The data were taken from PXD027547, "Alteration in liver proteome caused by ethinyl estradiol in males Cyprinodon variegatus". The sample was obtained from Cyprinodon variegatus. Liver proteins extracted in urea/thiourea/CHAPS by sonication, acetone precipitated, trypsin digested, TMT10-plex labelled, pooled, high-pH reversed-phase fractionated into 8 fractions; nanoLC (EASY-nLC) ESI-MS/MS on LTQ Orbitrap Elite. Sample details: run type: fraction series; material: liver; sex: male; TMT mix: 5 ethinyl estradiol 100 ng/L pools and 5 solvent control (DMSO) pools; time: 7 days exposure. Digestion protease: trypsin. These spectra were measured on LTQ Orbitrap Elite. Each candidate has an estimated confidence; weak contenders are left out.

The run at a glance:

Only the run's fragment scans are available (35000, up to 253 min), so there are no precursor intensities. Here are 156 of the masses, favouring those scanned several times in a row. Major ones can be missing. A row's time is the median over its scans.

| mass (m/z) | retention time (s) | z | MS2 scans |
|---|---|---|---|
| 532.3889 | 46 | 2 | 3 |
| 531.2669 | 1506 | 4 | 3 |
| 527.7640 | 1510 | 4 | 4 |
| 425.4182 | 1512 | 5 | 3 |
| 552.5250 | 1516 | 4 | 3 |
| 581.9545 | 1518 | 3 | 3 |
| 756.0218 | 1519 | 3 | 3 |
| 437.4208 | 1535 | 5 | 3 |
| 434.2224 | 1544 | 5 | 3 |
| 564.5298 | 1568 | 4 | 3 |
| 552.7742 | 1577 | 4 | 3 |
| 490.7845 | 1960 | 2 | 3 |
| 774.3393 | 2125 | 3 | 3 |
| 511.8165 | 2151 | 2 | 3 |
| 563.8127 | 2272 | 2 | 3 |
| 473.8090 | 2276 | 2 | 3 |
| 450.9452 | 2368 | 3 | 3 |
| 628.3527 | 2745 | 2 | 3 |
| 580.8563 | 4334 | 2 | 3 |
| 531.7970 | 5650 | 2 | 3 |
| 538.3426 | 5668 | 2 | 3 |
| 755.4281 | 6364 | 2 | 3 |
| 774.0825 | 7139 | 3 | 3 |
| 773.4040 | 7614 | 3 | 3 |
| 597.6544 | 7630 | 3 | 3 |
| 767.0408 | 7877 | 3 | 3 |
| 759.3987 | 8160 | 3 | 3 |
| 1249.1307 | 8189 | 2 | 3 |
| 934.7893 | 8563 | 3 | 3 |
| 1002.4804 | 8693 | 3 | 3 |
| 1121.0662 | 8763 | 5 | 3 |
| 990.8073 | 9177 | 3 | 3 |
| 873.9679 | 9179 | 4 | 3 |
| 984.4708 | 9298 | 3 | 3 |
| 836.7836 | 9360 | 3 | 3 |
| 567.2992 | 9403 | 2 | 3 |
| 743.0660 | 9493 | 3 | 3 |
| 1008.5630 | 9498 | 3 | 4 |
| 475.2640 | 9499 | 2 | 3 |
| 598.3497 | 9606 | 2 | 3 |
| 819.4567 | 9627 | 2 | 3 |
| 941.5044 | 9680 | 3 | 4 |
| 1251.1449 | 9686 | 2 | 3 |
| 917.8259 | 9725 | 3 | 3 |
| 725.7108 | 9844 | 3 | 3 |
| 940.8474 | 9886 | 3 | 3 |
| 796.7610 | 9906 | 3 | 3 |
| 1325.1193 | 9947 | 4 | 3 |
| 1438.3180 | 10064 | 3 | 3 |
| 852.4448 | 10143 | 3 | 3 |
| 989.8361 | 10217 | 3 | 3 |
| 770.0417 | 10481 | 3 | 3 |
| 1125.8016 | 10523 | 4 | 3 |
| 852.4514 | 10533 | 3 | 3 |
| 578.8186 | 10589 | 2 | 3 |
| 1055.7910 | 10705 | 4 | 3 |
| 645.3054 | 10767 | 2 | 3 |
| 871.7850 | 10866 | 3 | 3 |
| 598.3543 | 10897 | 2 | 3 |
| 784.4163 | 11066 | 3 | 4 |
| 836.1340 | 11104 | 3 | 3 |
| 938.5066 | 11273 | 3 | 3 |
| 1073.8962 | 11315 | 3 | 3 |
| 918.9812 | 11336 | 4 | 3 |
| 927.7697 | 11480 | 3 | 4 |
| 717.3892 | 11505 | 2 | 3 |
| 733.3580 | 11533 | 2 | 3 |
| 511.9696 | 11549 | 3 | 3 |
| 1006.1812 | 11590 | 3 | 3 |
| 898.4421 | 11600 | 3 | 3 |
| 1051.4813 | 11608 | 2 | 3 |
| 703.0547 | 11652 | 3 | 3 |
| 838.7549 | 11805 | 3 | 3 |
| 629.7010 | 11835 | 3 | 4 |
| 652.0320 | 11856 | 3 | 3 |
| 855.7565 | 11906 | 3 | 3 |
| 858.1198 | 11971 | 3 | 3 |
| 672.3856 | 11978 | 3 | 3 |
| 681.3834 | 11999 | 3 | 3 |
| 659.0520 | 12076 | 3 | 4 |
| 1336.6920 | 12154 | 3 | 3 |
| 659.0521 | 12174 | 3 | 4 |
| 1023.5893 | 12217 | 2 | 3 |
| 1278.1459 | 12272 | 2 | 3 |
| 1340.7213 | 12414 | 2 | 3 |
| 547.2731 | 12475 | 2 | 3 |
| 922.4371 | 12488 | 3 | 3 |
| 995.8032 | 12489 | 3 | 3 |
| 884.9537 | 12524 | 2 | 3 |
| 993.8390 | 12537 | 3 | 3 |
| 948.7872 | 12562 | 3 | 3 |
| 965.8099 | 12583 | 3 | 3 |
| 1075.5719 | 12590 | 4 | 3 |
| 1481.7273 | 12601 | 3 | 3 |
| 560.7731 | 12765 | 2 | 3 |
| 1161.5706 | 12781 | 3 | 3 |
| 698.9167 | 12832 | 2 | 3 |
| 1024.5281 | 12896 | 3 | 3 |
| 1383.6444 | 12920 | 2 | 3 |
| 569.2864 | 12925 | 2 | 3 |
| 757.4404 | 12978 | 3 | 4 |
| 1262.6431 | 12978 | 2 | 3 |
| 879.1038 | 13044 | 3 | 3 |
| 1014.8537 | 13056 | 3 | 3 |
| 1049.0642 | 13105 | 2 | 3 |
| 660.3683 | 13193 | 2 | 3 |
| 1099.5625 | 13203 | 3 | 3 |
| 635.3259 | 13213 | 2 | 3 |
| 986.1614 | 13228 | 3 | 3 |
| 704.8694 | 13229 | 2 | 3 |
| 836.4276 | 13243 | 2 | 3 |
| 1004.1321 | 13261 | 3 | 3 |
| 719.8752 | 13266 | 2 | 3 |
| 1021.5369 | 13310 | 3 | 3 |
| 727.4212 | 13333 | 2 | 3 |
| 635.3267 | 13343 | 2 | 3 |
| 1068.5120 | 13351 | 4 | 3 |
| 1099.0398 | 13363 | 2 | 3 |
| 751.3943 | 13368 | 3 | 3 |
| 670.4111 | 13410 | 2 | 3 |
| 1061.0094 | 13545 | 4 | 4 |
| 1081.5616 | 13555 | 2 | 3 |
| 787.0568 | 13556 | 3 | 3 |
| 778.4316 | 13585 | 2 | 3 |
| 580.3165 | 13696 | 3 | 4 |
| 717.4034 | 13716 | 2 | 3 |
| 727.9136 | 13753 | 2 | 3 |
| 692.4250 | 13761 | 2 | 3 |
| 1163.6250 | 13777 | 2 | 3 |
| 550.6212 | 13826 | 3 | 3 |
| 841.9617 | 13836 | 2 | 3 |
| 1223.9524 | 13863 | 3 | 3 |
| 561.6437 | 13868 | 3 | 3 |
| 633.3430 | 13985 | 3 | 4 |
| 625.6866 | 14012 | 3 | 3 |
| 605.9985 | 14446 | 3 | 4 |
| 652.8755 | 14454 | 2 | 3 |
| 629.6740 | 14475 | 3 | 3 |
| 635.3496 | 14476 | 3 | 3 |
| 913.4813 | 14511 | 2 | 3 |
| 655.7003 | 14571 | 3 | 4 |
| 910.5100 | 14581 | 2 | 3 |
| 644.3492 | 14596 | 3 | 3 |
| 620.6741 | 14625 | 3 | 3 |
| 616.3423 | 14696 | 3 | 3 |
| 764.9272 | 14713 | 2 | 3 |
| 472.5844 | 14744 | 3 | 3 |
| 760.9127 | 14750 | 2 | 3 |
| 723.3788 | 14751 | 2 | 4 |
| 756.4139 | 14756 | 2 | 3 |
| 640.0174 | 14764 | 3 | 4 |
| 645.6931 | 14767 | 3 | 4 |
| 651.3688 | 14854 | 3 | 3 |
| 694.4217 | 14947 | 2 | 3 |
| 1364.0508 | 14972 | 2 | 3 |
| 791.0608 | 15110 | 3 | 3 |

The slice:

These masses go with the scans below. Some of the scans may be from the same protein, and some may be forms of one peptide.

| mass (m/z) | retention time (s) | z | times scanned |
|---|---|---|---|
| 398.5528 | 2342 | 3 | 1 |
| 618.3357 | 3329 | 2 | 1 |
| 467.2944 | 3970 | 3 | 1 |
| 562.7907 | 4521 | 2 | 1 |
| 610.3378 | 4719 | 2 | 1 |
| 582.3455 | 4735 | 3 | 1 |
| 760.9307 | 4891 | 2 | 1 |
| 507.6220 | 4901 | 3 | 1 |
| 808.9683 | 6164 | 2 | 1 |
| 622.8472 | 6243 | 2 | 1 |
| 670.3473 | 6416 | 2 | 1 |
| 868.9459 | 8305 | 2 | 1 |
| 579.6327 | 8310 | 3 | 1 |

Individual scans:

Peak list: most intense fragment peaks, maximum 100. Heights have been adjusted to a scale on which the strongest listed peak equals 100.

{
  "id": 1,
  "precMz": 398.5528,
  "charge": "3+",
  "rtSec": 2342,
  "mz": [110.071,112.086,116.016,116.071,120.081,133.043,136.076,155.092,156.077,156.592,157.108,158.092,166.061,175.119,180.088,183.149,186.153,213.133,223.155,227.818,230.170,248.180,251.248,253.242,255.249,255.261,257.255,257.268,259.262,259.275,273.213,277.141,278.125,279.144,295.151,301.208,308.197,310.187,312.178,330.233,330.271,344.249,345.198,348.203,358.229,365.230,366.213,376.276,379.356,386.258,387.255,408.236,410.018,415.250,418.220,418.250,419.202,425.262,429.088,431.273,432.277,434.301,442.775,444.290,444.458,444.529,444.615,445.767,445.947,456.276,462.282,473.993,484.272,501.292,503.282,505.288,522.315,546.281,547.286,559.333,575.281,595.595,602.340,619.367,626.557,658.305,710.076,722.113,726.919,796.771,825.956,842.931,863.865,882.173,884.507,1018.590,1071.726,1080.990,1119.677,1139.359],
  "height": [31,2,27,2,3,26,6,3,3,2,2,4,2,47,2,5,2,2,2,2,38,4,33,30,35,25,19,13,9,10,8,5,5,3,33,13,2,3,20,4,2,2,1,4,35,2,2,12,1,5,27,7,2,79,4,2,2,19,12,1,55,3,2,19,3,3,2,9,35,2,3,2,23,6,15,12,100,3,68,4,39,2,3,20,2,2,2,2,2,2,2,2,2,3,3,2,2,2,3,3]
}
Best hit: [TMT6plex]-AGGC[Carbamidomethyl]PPIHR
P(correct): 0.99
Source protein: Peroxisomal bifunctional enzyme (A0A3Q2CEX9)
Peak labels:
m/z 110.071: immonium H
m/z 112.086: immonium R-17
m/z 133.043: immonium C(cam)
m/z 156.592: y(2)^2+
m/z 157.108: y(1)-18
m/z 158.092: y(1)-17
m/z 175.119: y(1)
m/z 213.133: y(3)^2+
m/z 230.170: tag ion
m/z 273.213: a(1)
m/z 295.151: y(2)-17
m/z 301.208: b(1)
m/z 308.197: internal-PPI
m/z 310.187: y(5)^2+
m/z 312.178: y(2)
m/z 330.233: a(2)
m/z 348.203: internal-PIH
m/z 358.229: b(2)
m/z 387.255: a(3)
m/z 408.236: y(3)-17
m/z 415.250: b(3)
m/z 425.262: y(3)
m/z 505.288: y(4)-17
m/z 522.315: y(4)
m/z 547.286: a(4)
m/z 575.281: b(4)
m/z 602.340: y(5)-17
m/z 619.367: y(5)

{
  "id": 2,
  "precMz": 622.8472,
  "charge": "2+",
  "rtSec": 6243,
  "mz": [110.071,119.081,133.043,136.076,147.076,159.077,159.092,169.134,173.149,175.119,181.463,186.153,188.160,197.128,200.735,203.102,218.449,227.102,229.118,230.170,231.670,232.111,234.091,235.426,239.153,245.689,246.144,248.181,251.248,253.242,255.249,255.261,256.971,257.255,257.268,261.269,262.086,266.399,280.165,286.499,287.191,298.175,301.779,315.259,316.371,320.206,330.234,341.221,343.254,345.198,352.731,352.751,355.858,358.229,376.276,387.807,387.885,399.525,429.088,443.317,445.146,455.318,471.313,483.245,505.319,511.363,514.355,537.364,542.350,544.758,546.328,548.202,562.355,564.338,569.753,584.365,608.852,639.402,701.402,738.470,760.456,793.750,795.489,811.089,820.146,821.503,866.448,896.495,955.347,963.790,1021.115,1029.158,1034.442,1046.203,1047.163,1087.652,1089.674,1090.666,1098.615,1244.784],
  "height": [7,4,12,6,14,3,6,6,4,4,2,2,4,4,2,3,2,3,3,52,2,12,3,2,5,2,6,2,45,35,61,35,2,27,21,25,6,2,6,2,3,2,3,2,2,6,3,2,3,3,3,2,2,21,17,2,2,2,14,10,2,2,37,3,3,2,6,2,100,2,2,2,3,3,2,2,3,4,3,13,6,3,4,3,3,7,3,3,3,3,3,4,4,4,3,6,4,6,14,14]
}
Best hit: [TMT6plex]-GAIAPVTC[Carbamidomethyl]VQ
P(correct): 0.99
Source protein: Peroxisomal bifunctional enzyme (A0A3Q2CEX9)
Peak labels:
m/z 133.043: immonium C(cam)
m/z 147.076: y(1)
m/z 229.118: y(2)-17
m/z 230.170: tag ion
m/z 246.144: y(2)
m/z 280.165: internal-PVT-18
m/z 287.191: b(1)
m/z 298.175: internal-PVT
m/z 330.234: a(2)
m/z 358.229: b(2)
m/z 443.317: a(3)
m/z 471.313: b(3)
m/z 514.355: a(4)
m/z 542.350: b(4)
m/z 639.402: b(5)
m/z 738.470: b(6)
m/z 821.503: b(7)-18
m/z 1098.615: b(9)

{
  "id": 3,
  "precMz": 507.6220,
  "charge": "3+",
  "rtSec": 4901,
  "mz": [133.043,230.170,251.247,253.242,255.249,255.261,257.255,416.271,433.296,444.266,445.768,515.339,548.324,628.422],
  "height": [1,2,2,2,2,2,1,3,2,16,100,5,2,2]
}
Best hit: [TMT6plex]-SVVIC[Carbamidomethyl]GQDGK[TMT6plex]
P(correct): 0.90
Source protein: Peroxisomal bifunctional enzyme (A0A3Q2CEX9)
Peak labels:
m/z 133.043: immonium C(cam)
m/z 230.170: tag ion
m/z 416.271: b(2)
m/z 433.296: y(2)
m/z 515.339: b(3)
m/z 548.324: y(3)
m/z 628.422: b(4)

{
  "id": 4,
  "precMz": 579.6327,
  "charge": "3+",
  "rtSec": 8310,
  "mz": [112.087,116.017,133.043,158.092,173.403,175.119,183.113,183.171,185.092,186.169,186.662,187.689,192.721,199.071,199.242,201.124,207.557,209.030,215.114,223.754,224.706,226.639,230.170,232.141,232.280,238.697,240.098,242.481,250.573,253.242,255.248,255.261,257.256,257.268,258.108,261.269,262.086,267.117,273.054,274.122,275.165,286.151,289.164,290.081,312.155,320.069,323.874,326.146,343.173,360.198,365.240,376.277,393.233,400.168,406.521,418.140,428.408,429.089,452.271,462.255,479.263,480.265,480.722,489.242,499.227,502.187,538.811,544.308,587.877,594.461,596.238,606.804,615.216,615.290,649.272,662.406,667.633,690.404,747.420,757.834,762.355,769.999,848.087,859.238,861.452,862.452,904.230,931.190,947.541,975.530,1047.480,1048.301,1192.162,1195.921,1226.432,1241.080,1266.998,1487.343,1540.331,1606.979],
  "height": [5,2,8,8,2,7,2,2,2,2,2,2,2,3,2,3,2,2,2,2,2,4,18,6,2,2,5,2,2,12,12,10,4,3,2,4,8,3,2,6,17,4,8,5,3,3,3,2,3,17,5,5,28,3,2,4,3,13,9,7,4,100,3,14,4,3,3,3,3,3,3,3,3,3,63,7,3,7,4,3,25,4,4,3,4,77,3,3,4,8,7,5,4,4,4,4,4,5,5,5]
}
Best hit: [TMT6plex]-YSPLGDLLC[Carbamidomethyl]EQGR
P(correct): 0.99
Source protein: Peroxisomal bifunctional enzyme (A0A3Q2CEX9)
Peak labels:
m/z 112.087: immonium R-17
m/z 133.043: immonium C(cam)
m/z 158.092: y(1)-17
m/z 175.119: y(1)
m/z 185.092: internal-SP
m/z 215.114: y(2)-17
m/z 230.170: tag ion
m/z 232.141: y(2)
m/z 240.098: internal-EQ-18
m/z 258.108: internal-EQ
m/z 262.086: internal-C[Carbamidomethyl]E-28
m/z 274.122: internal-LC[Carbamidomethyl]
m/z 290.081: internal-C[Carbamidomethyl]E
m/z 343.173: y(3)-17
m/z 360.198: y(3)
m/z 365.240: a(1)
m/z 393.233: b(1)
m/z 418.140: internal-C[Carbamidomethyl]EQ
m/z 452.271: a(2)
m/z 462.255: b(2)-18
m/z 480.265: b(2)
m/z 489.242: y(4)
m/z 649.272: y(5)
m/z 662.406: a(4)
m/z 690.404: b(4)
m/z 747.420: b(5)
m/z 762.355: y(6)
m/z 862.452: b(6)
m/z 947.541: a(7)
m/z 975.530: b(7)
m/z 1047.480: y(9)

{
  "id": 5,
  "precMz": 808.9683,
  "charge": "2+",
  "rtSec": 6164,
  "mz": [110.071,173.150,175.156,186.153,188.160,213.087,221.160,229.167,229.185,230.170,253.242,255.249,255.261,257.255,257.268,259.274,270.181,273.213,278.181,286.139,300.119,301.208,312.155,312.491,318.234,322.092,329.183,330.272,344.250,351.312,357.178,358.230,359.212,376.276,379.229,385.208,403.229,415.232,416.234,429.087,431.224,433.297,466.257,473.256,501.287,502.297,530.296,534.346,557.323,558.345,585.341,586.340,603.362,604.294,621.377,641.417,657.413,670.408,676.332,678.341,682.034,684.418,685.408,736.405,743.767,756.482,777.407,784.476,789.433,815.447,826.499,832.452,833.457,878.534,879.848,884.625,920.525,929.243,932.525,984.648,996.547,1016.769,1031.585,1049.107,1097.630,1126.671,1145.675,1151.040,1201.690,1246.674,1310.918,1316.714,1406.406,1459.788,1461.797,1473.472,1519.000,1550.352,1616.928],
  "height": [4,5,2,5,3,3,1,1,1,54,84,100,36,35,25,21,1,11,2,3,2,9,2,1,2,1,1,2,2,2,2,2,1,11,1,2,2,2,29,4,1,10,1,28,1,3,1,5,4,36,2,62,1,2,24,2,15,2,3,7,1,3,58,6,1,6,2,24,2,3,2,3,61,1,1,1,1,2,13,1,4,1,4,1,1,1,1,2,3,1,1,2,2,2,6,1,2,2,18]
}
Best hit: [TMT6plex]-ADGLVVPDSTGK[TMT6plex]
P(correct): 0.99
Source protein: Peroxisomal bifunctional enzyme (A0A3Q2CEX9)
Peak labels:
m/z 230.170: tag ion
m/z 270.181: internal-GLV
m/z 273.213: a(1)
m/z 286.139: internal-DGL
m/z 300.119: internal-PDS
m/z 301.208: b(1)
m/z 312.155: internal-VPD
m/z 376.276: y(1)
m/z 385.208: internal-DGLV
m/z 416.234: b(2)
m/z 433.297: y(2)
m/z 473.256: b(3)
m/z 534.346: y(3)
m/z 558.345: a(4)
m/z 586.340: b(4)
m/z 603.362: y(4)-18
m/z 621.377: y(4)
m/z 657.413: a(5)
m/z 685.408: b(5)
m/z 736.405: y(5)
m/z 756.482: a(6)
m/z 784.476: b(6)
m/z 815.447: y(6)-18
m/z 833.457: y(6)
m/z 932.525: y(7)
m/z 996.547: b(8)
m/z 1031.585: y(8)
m/z 1126.671: y(9)-18
m/z 1201.690: y(10)
m/z 1316.714: y(11)
m/z 1616.928: precursor

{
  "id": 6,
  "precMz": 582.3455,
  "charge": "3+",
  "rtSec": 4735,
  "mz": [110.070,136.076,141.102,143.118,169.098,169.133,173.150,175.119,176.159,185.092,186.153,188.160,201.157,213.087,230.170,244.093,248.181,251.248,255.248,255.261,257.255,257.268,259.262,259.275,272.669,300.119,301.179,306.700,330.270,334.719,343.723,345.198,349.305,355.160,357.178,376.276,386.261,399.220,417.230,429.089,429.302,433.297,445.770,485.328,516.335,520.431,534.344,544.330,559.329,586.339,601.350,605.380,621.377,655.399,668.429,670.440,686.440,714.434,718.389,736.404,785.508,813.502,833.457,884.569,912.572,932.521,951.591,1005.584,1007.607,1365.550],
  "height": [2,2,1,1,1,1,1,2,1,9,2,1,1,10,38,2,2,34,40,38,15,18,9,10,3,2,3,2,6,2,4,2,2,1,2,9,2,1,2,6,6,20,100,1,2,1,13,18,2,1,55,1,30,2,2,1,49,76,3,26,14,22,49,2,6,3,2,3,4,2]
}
Against scan 5, this peptide measures about 128.09 Da heavier. Recurring here: scan 5's y(1), y(2), y(3), y(4), y(5), y(6) and y(7). Moved by the same mass: that scan's b(1) to 429.302 (b(2) here), b(2) to 544.330 (b(3) here), b(3) to 601.350 (b(4) here), b(4) to 714.434 (b(5) here), b(5) to 813.502 (b(6) here).
Best hit: K[TMT6plex]ADGLVVPDSTGK[TMT6plex]
P(correct): 0.98
Source protein: Peroxisomal bifunctional enzyme (A0A3Q2CEX9)
Peak labels:
m/z 185.092: internal-PD-28
m/z 213.087: internal-PD
m/z 230.170: tag ion
m/z 244.093: internal-ADG
m/z 272.669: b(3)^2+
m/z 300.119: internal-PDS
m/z 301.179: b(4)^2+
m/z 330.270: a(1)
m/z 357.178: internal-ADGL
m/z 376.276: y(1)
m/z 417.230: y(6)^2+
m/z 429.302: b(2)
m/z 433.297: y(2)
m/z 516.335: a(3)
m/z 534.344: y(3)
m/z 544.330: b(3)
m/z 601.350: b(4)
m/z 621.377: y(4)
m/z 686.440: a(5)
m/z 714.434: b(5)
m/z 718.389: y(5)-18
m/z 736.404: y(5)
m/z 785.508: a(6)
m/z 813.502: b(6)
m/z 833.457: y(6)
m/z 912.572: b(7)
m/z 932.521: y(7)

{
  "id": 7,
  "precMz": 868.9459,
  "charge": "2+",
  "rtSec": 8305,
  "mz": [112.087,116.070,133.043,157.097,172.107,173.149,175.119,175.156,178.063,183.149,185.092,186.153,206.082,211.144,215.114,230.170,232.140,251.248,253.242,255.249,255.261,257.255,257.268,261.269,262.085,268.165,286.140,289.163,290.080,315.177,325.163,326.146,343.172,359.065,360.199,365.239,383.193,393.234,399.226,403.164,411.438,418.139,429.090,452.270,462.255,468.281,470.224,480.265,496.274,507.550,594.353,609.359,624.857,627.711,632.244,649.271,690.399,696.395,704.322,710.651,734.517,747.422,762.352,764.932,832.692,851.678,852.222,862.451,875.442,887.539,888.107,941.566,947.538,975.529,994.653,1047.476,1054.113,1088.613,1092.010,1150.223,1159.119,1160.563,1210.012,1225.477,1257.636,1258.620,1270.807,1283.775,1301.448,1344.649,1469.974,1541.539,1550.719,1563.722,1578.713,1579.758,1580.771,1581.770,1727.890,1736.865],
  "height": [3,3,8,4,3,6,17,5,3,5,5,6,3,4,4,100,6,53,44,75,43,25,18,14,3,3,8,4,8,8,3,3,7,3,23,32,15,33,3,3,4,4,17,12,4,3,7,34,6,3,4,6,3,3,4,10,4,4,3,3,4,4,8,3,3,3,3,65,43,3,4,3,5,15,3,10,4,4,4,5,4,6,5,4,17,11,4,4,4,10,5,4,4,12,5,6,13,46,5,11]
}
The same neutral mass as scan 4, in a different charge state and at about the same time. The peaks in common include that scan's b(6), b(7), y(1), y(2), y(3), y(5), y(6) and y(9).
Best hit: [TMT6plex]-YSPLGDLLC[Carbamidomethyl]EQGR
P(correct): 0.99
Source protein: Peroxisomal bifunctional enzyme (A0A3Q2CEX9)
Peak labels:
m/z 112.087: immonium R-17
m/z 133.043: immonium C(cam)
m/z 175.119: y(1)
m/z 215.114: y(2)-17
m/z 230.170: tag ion
m/z 232.140: y(2)
m/z 268.165: internal-PLG
m/z 286.140: internal-LGD
m/z 343.172: y(3)-17
m/z 360.199: y(3)
m/z 365.239: a(1)
m/z 383.193: internal-PLGD
m/z 393.234: b(1)
m/z 403.164: internal-LC[Carbamidomethyl]E
m/z 418.139: internal-C[Carbamidomethyl]EQ
m/z 452.270: a(2)
m/z 462.255: b(2)-18
m/z 480.265: b(2)
m/z 496.274: internal-PLGDL
m/z 609.359: internal-PLGDLL
m/z 632.244: y(5)-17
m/z 649.271: y(5)
m/z 690.399: b(4)
m/z 747.422: b(5)
m/z 762.352: y(6)
m/z 862.451: b(6)
m/z 875.442: y(7)
m/z 947.538: a(7)
m/z 975.529: b(7)
m/z 1047.476: y(9)
m/z 1088.613: b(8)
m/z 1160.563: y(10)
m/z 1257.636: y(11)
m/z 1344.649: y(12)

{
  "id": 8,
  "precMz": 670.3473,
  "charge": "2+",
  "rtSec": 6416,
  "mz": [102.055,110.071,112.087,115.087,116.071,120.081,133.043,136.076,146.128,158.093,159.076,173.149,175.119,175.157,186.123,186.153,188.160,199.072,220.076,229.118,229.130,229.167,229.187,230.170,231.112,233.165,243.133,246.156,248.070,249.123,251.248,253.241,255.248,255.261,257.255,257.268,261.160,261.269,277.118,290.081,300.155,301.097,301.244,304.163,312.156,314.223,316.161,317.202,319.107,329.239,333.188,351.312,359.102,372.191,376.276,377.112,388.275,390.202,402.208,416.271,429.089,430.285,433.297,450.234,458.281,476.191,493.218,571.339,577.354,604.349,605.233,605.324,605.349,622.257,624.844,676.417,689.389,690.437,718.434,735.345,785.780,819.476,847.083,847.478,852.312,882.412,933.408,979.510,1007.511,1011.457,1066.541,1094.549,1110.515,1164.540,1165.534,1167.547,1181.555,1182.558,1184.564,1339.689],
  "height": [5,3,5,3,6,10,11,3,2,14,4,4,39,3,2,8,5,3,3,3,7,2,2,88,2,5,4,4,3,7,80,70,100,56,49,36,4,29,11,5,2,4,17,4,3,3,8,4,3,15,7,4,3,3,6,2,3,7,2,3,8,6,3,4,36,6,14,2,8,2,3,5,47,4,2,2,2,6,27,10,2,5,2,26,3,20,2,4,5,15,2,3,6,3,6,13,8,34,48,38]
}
Best hit: [TMT6plex]-VEFLEC[Carbamidomethyl]SAR
P(correct): 0.99
Source protein: Signal recognition particle receptor subunit beta (A0A3Q2CDM0)
Peak labels:
m/z 102.055: immonium E
m/z 112.087: immonium R-17
m/z 120.081: immonium F
m/z 133.043: immonium C(cam)
m/z 158.093: y(1)-17
m/z 175.119: y(1)
m/z 229.130: y(2)-17
m/z 230.170: tag ion
m/z 246.156: y(2)
m/z 301.097: internal-C[Carbamidomethyl]SA-18
m/z 301.244: a(1)
m/z 316.161: y(3)-17
m/z 319.107: internal-C[Carbamidomethyl]SA
m/z 329.239: b(1)
m/z 333.188: y(3)
m/z 359.102: internal-EC[Carbamidomethyl]S-18
m/z 372.191: internal-EFL-18
m/z 377.112: internal-EC[Carbamidomethyl]S
m/z 390.202: internal-EFL
m/z 430.285: a(2)
m/z 458.281: b(2)
m/z 476.191: y(4)-17
m/z 493.218: y(4)
m/z 577.354: a(3)
m/z 605.233: y(5)-17
m/z 605.349: b(3)
m/z 622.257: y(5)
m/z 690.437: a(4)
m/z 718.434: b(4)
m/z 735.345: y(6)
m/z 819.476: a(5)
m/z 847.478: b(5)
m/z 882.412: y(7)
m/z 979.510: a(6)
m/z 1007.511: b(6)
m/z 1011.457: y(8)
m/z 1066.541: a(7)
m/z 1094.549: b(7)
m/z 1339.689: precursor

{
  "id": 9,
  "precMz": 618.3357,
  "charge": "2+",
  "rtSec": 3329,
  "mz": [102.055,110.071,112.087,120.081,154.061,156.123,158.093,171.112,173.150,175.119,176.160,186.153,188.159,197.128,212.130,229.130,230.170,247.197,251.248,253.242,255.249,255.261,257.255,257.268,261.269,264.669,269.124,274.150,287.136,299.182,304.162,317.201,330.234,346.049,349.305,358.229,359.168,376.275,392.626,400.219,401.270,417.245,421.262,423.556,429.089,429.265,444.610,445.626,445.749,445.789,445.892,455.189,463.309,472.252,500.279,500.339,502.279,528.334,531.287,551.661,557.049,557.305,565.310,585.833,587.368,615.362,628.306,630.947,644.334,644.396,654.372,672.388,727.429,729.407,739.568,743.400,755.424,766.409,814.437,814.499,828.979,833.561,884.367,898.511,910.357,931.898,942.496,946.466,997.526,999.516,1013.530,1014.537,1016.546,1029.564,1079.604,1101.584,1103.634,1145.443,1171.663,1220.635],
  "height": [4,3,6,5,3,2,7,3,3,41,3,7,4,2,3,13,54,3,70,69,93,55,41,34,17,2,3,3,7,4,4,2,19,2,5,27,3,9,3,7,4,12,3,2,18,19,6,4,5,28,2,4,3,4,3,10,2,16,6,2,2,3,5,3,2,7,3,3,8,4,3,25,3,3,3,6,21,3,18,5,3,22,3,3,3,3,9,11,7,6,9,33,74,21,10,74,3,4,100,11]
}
Best hit: [TMT6plex]-QAVSGM[Oxidation]LER
P(correct): 0.99
Source protein: Peroxisomal bifunctional enzyme (A0A3Q2CEX9)
Peak labels:
m/z 102.055: immonium E
m/z 112.087: immonium R-17
m/z 158.093: y(1)-17
m/z 175.119: y(1)
m/z 230.170: tag ion
m/z 287.136: y(2)-17
m/z 304.162: y(2)
m/z 330.234: a(1)
m/z 358.229: b(1)
m/z 400.219: y(3)-17
m/z 401.270: a(2)
m/z 417.245: y(3)
m/z 429.265: b(2)
m/z 500.279: y(4)-64
m/z 500.339: a(3)
m/z 528.334: b(3)
m/z 557.305: y(5)-64
m/z 587.368: a(4)
m/z 615.362: b(4)
m/z 644.334: y(6)-64
m/z 644.396: a(5)
m/z 654.372: b(5)-18
m/z 672.388: b(5)
m/z 743.400: y(7)-64
m/z 755.424: b(6)-64
m/z 814.437: y(8)-64

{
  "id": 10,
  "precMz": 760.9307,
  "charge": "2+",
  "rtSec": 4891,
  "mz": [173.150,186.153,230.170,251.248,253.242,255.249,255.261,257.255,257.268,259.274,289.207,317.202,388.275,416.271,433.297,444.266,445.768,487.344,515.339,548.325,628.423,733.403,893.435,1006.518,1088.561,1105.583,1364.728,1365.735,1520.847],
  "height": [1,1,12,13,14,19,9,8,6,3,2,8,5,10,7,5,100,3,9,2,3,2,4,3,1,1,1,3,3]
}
Same neutral mass as scan 3, at another charge and at about the same time. Recurring here: that scan's b(2), b(3), b(4), y(2) and y(3).
Best hit: [TMT6plex]-SVVIC[Carbamidomethyl]GQDGK[TMT6plex]
P(correct): 0.99
Source protein: Peroxisomal bifunctional enzyme (A0A3Q2CEX9)
Peak labels:
m/z 230.170: tag ion
m/z 289.207: a(1)
m/z 317.202: b(1)
m/z 388.275: a(2)
m/z 416.271: b(2)
m/z 433.297: y(2)
m/z 487.344: a(3)
m/z 515.339: b(3)
m/z 548.325: y(3)
m/z 628.423: b(4)
m/z 733.403: y(5)
m/z 893.435: y(6)
m/z 1006.518: y(7)
m/z 1088.561: b(8)
m/z 1105.583: y(8)
m/z 1520.847: precursor

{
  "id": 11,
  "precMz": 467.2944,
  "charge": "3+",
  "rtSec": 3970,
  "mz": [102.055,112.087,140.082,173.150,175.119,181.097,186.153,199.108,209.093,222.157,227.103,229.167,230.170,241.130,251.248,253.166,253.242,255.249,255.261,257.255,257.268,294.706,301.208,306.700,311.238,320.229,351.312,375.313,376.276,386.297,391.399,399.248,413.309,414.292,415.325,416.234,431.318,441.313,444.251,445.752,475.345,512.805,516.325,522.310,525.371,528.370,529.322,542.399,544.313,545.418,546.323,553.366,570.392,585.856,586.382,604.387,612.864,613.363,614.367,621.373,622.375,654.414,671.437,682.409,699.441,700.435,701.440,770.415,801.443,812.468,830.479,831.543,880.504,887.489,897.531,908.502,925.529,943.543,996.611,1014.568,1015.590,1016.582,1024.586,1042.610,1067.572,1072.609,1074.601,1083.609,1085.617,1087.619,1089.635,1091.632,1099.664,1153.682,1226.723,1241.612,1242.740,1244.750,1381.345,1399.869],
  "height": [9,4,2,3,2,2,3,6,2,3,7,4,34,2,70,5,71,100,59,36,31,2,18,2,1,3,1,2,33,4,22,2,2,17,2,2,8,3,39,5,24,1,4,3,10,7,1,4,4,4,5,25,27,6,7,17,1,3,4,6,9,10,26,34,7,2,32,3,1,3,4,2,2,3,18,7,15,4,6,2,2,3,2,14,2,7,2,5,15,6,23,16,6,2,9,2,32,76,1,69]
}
Best hit: [TMT6plex]-ALREPEVK[TMT6plex]
P(correct): 0.99
Source protein: Peroxisomal bifunctional enzyme (A0A3Q2CEX9)
Peak labels:
m/z 102.055: immonium E
m/z 112.087: immonium R-17
m/z 230.170: tag ion
m/z 301.208: b(1)
m/z 376.276: y(1)
m/z 386.297: a(2)
m/z 414.292: b(2)
m/z 475.345: y(2)
m/z 512.805: b(7)^2+
m/z 542.399: a(3)
m/z 553.366: b(3)-17
m/z 570.392: b(3)
m/z 586.382: y(3)-18
m/z 604.387: y(3)
m/z 671.437: a(4)
m/z 682.409: b(4)-17
m/z 699.441: b(4)
m/z 700.435: precursor^2+
m/z 701.440: y(4)
m/z 812.468: y(5)-18
m/z 830.479: y(5)
m/z 897.531: a(6)
m/z 908.502: b(6)-17
m/z 925.529: b(6)
m/z 1099.664: y(7)
m/z 1399.869: precursor

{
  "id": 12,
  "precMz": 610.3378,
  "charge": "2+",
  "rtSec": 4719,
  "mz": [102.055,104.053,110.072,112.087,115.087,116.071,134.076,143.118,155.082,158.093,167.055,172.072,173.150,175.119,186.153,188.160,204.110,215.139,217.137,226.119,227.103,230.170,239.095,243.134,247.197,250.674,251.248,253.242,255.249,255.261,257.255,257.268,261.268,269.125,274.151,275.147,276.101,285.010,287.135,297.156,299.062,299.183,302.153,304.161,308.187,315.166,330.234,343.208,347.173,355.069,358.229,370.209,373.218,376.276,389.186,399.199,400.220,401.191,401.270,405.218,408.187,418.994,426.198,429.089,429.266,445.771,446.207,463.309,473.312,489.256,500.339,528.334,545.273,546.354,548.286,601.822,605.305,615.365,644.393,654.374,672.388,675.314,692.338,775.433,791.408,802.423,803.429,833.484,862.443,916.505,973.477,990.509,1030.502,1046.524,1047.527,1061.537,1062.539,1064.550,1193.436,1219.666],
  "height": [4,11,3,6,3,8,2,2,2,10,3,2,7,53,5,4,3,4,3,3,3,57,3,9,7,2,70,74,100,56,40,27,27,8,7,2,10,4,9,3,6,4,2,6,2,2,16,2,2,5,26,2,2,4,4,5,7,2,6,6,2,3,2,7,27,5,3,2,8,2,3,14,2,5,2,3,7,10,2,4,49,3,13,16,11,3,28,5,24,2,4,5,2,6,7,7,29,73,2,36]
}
Against scan 9, this peptide measures about 16.00 Da lighter. The peaks in common include that scan's b(1), b(2), b(3), b(4), b(5), y(1) and y(2).
Best hit: [TMT6plex]-QAVSGMLER
P(correct): 0.99
Source protein: Peroxisomal bifunctional enzyme (A0A3Q2CEX9)
Peak labels:
m/z 102.055: immonium E
m/z 104.053: immonium M
m/z 112.087: immonium R-17
m/z 158.093: y(1)-17
m/z 175.119: y(1)
m/z 230.170: tag ion
m/z 276.101: internal-SGM
m/z 287.135: y(2)-17
m/z 302.153: internal-GML
m/z 304.161: y(2)
m/z 315.166: internal-AVSG
m/z 330.234: a(1)
m/z 358.229: b(1)
m/z 389.186: internal-SGML
m/z 400.220: y(3)-17
m/z 401.270: a(2)
m/z 429.266: b(2)
m/z 500.339: a(3)
m/z 528.334: b(3)
m/z 548.286: y(4)
m/z 601.822: precursor-17^2+
m/z 605.305: y(5)
m/z 615.365: b(4)
m/z 644.393: a(5)
m/z 654.374: b(5)-18
m/z 672.388: b(5)
m/z 675.314: y(6)-17
m/z 692.338: y(6)
m/z 775.433: a(6)
m/z 791.408: y(7)
m/z 803.429: b(6)
m/z 862.443: y(8)
m/z 916.505: b(7)
m/z 1219.666: precursor

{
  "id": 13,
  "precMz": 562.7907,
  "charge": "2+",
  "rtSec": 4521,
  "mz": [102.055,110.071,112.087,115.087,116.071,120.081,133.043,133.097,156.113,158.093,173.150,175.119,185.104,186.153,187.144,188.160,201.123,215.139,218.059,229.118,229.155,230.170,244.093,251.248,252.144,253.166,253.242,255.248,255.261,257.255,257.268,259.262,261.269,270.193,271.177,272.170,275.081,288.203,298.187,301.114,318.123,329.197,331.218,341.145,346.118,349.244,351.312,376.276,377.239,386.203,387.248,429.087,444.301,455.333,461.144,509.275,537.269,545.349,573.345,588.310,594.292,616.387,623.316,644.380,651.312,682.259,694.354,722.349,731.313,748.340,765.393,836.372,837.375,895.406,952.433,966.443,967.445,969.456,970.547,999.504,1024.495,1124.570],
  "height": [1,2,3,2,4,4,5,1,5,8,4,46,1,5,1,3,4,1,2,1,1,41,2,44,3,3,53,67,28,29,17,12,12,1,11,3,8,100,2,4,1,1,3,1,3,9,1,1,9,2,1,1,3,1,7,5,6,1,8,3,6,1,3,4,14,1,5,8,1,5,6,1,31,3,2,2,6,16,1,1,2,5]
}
Best hit: [TMT6plex]-FC[Carbamidomethyl]GGADIR
P(correct): 0.99
Source protein: Peroxisomal bifunctional enzyme (A0A3Q2CEX9)
Peak labels:
m/z 112.087: immonium R-17
m/z 120.081: immonium F
m/z 133.043: immonium C(cam)
m/z 158.093: y(1)-17
m/z 175.119: y(1)
m/z 230.170: tag ion
m/z 244.093: internal-GAD
m/z 270.193: y(2)-18
m/z 271.177: y(2)-17
m/z 275.081: internal-C[Carbamidomethyl]GG
m/z 288.203: y(2)
m/z 301.114: internal-GGAD
m/z 346.118: internal-C[Carbamidomethyl]GGA
m/z 349.244: a(1)
m/z 377.239: b(1)
m/z 386.203: y(3)-17
m/z 509.275: a(2)
m/z 537.269: b(2)
m/z 588.310: y(6)
m/z 594.292: b(3)
m/z 623.316: a(4)
m/z 651.312: b(4)
m/z 694.354: a(5)
m/z 722.349: b(5)
m/z 731.313: y(7)-17
m/z 748.340: y(7)
m/z 837.375: b(6)
m/z 1124.570: precursor

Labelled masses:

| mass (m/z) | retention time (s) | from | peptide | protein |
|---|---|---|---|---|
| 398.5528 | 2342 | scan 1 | [TMT6plex]-AGGC[Carbamidomethyl]PPIHR | Peroxisomal bifunctional enzyme (A0A3Q2CEX9) |
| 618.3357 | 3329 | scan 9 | [TMT6plex]-QAVSGM[Oxidation]LER | Peroxisomal bifunctional enzyme (A0A3Q2CEX9) |
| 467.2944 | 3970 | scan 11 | [TMT6plex]-ALREPEVK[TMT6plex] | Peroxisomal bifunctional enzyme (A0A3Q2CEX9) |
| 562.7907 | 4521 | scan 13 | [TMT6plex]-FC[Carbamidomethyl]GGADIR | Peroxisomal bifunctional enzyme (A0A3Q2CEX9) |
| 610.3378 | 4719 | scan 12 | [TMT6plex]-QAVSGMLER | Peroxisomal bifunctional enzyme (A0A3Q2CEX9) |
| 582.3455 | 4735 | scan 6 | K[TMT6plex]ADGLVVPDSTGK[TMT6plex] | Peroxisomal bifunctional enzyme (A0A3Q2CEX9) |
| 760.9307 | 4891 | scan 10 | [TMT6plex]-SVVIC[Carbamidomethyl]GQDGK[TMT6plex] | Peroxisomal bifunctional enzyme (A0A3Q2CEX9) |
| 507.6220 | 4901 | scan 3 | [TMT6plex]-SVVIC[Carbamidomethyl]GQDGK[TMT6plex] | Peroxisomal bifunctional enzyme (A0A3Q2CEX9) |
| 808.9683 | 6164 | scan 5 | [TMT6plex]-ADGLVVPDSTGK[TMT6plex] | Peroxisomal bifunctional enzyme (A0A3Q2CEX9) |
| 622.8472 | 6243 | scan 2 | [TMT6plex]-GAIAPVTC[Carbamidomethyl]VQ | Peroxisomal bifunctional enzyme (A0A3Q2CEX9) |
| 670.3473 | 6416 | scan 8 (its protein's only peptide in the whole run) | [TMT6plex]-VEFLEC[Carbamidomethyl]SAR | Signal recognition particle receptor subunit beta (A0A3Q2CDM0) (rests on one peptide) |
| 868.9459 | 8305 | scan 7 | [TMT6plex]-YSPLGDLLC[Carbamidomethyl]EQGR | Peroxisomal bifunctional enzyme (A0A3Q2CEX9) |
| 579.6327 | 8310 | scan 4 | [TMT6plex]-YSPLGDLLC[Carbamidomethyl]EQGR | Peroxisomal bifunctional enzyme (A0A3Q2CEX9) |

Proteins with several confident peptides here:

- Scans 1, 2, 3, 4, 5, 6, 7, 9, 10, 11, 12 and 13: 9 peptides of Peroxisomal bifunctional enzyme (A0A3Q2CEX9). These scans cover residues 54-79, 240-249, 352-360, 546-558, 568-580 and 713-721 of its 733 residues.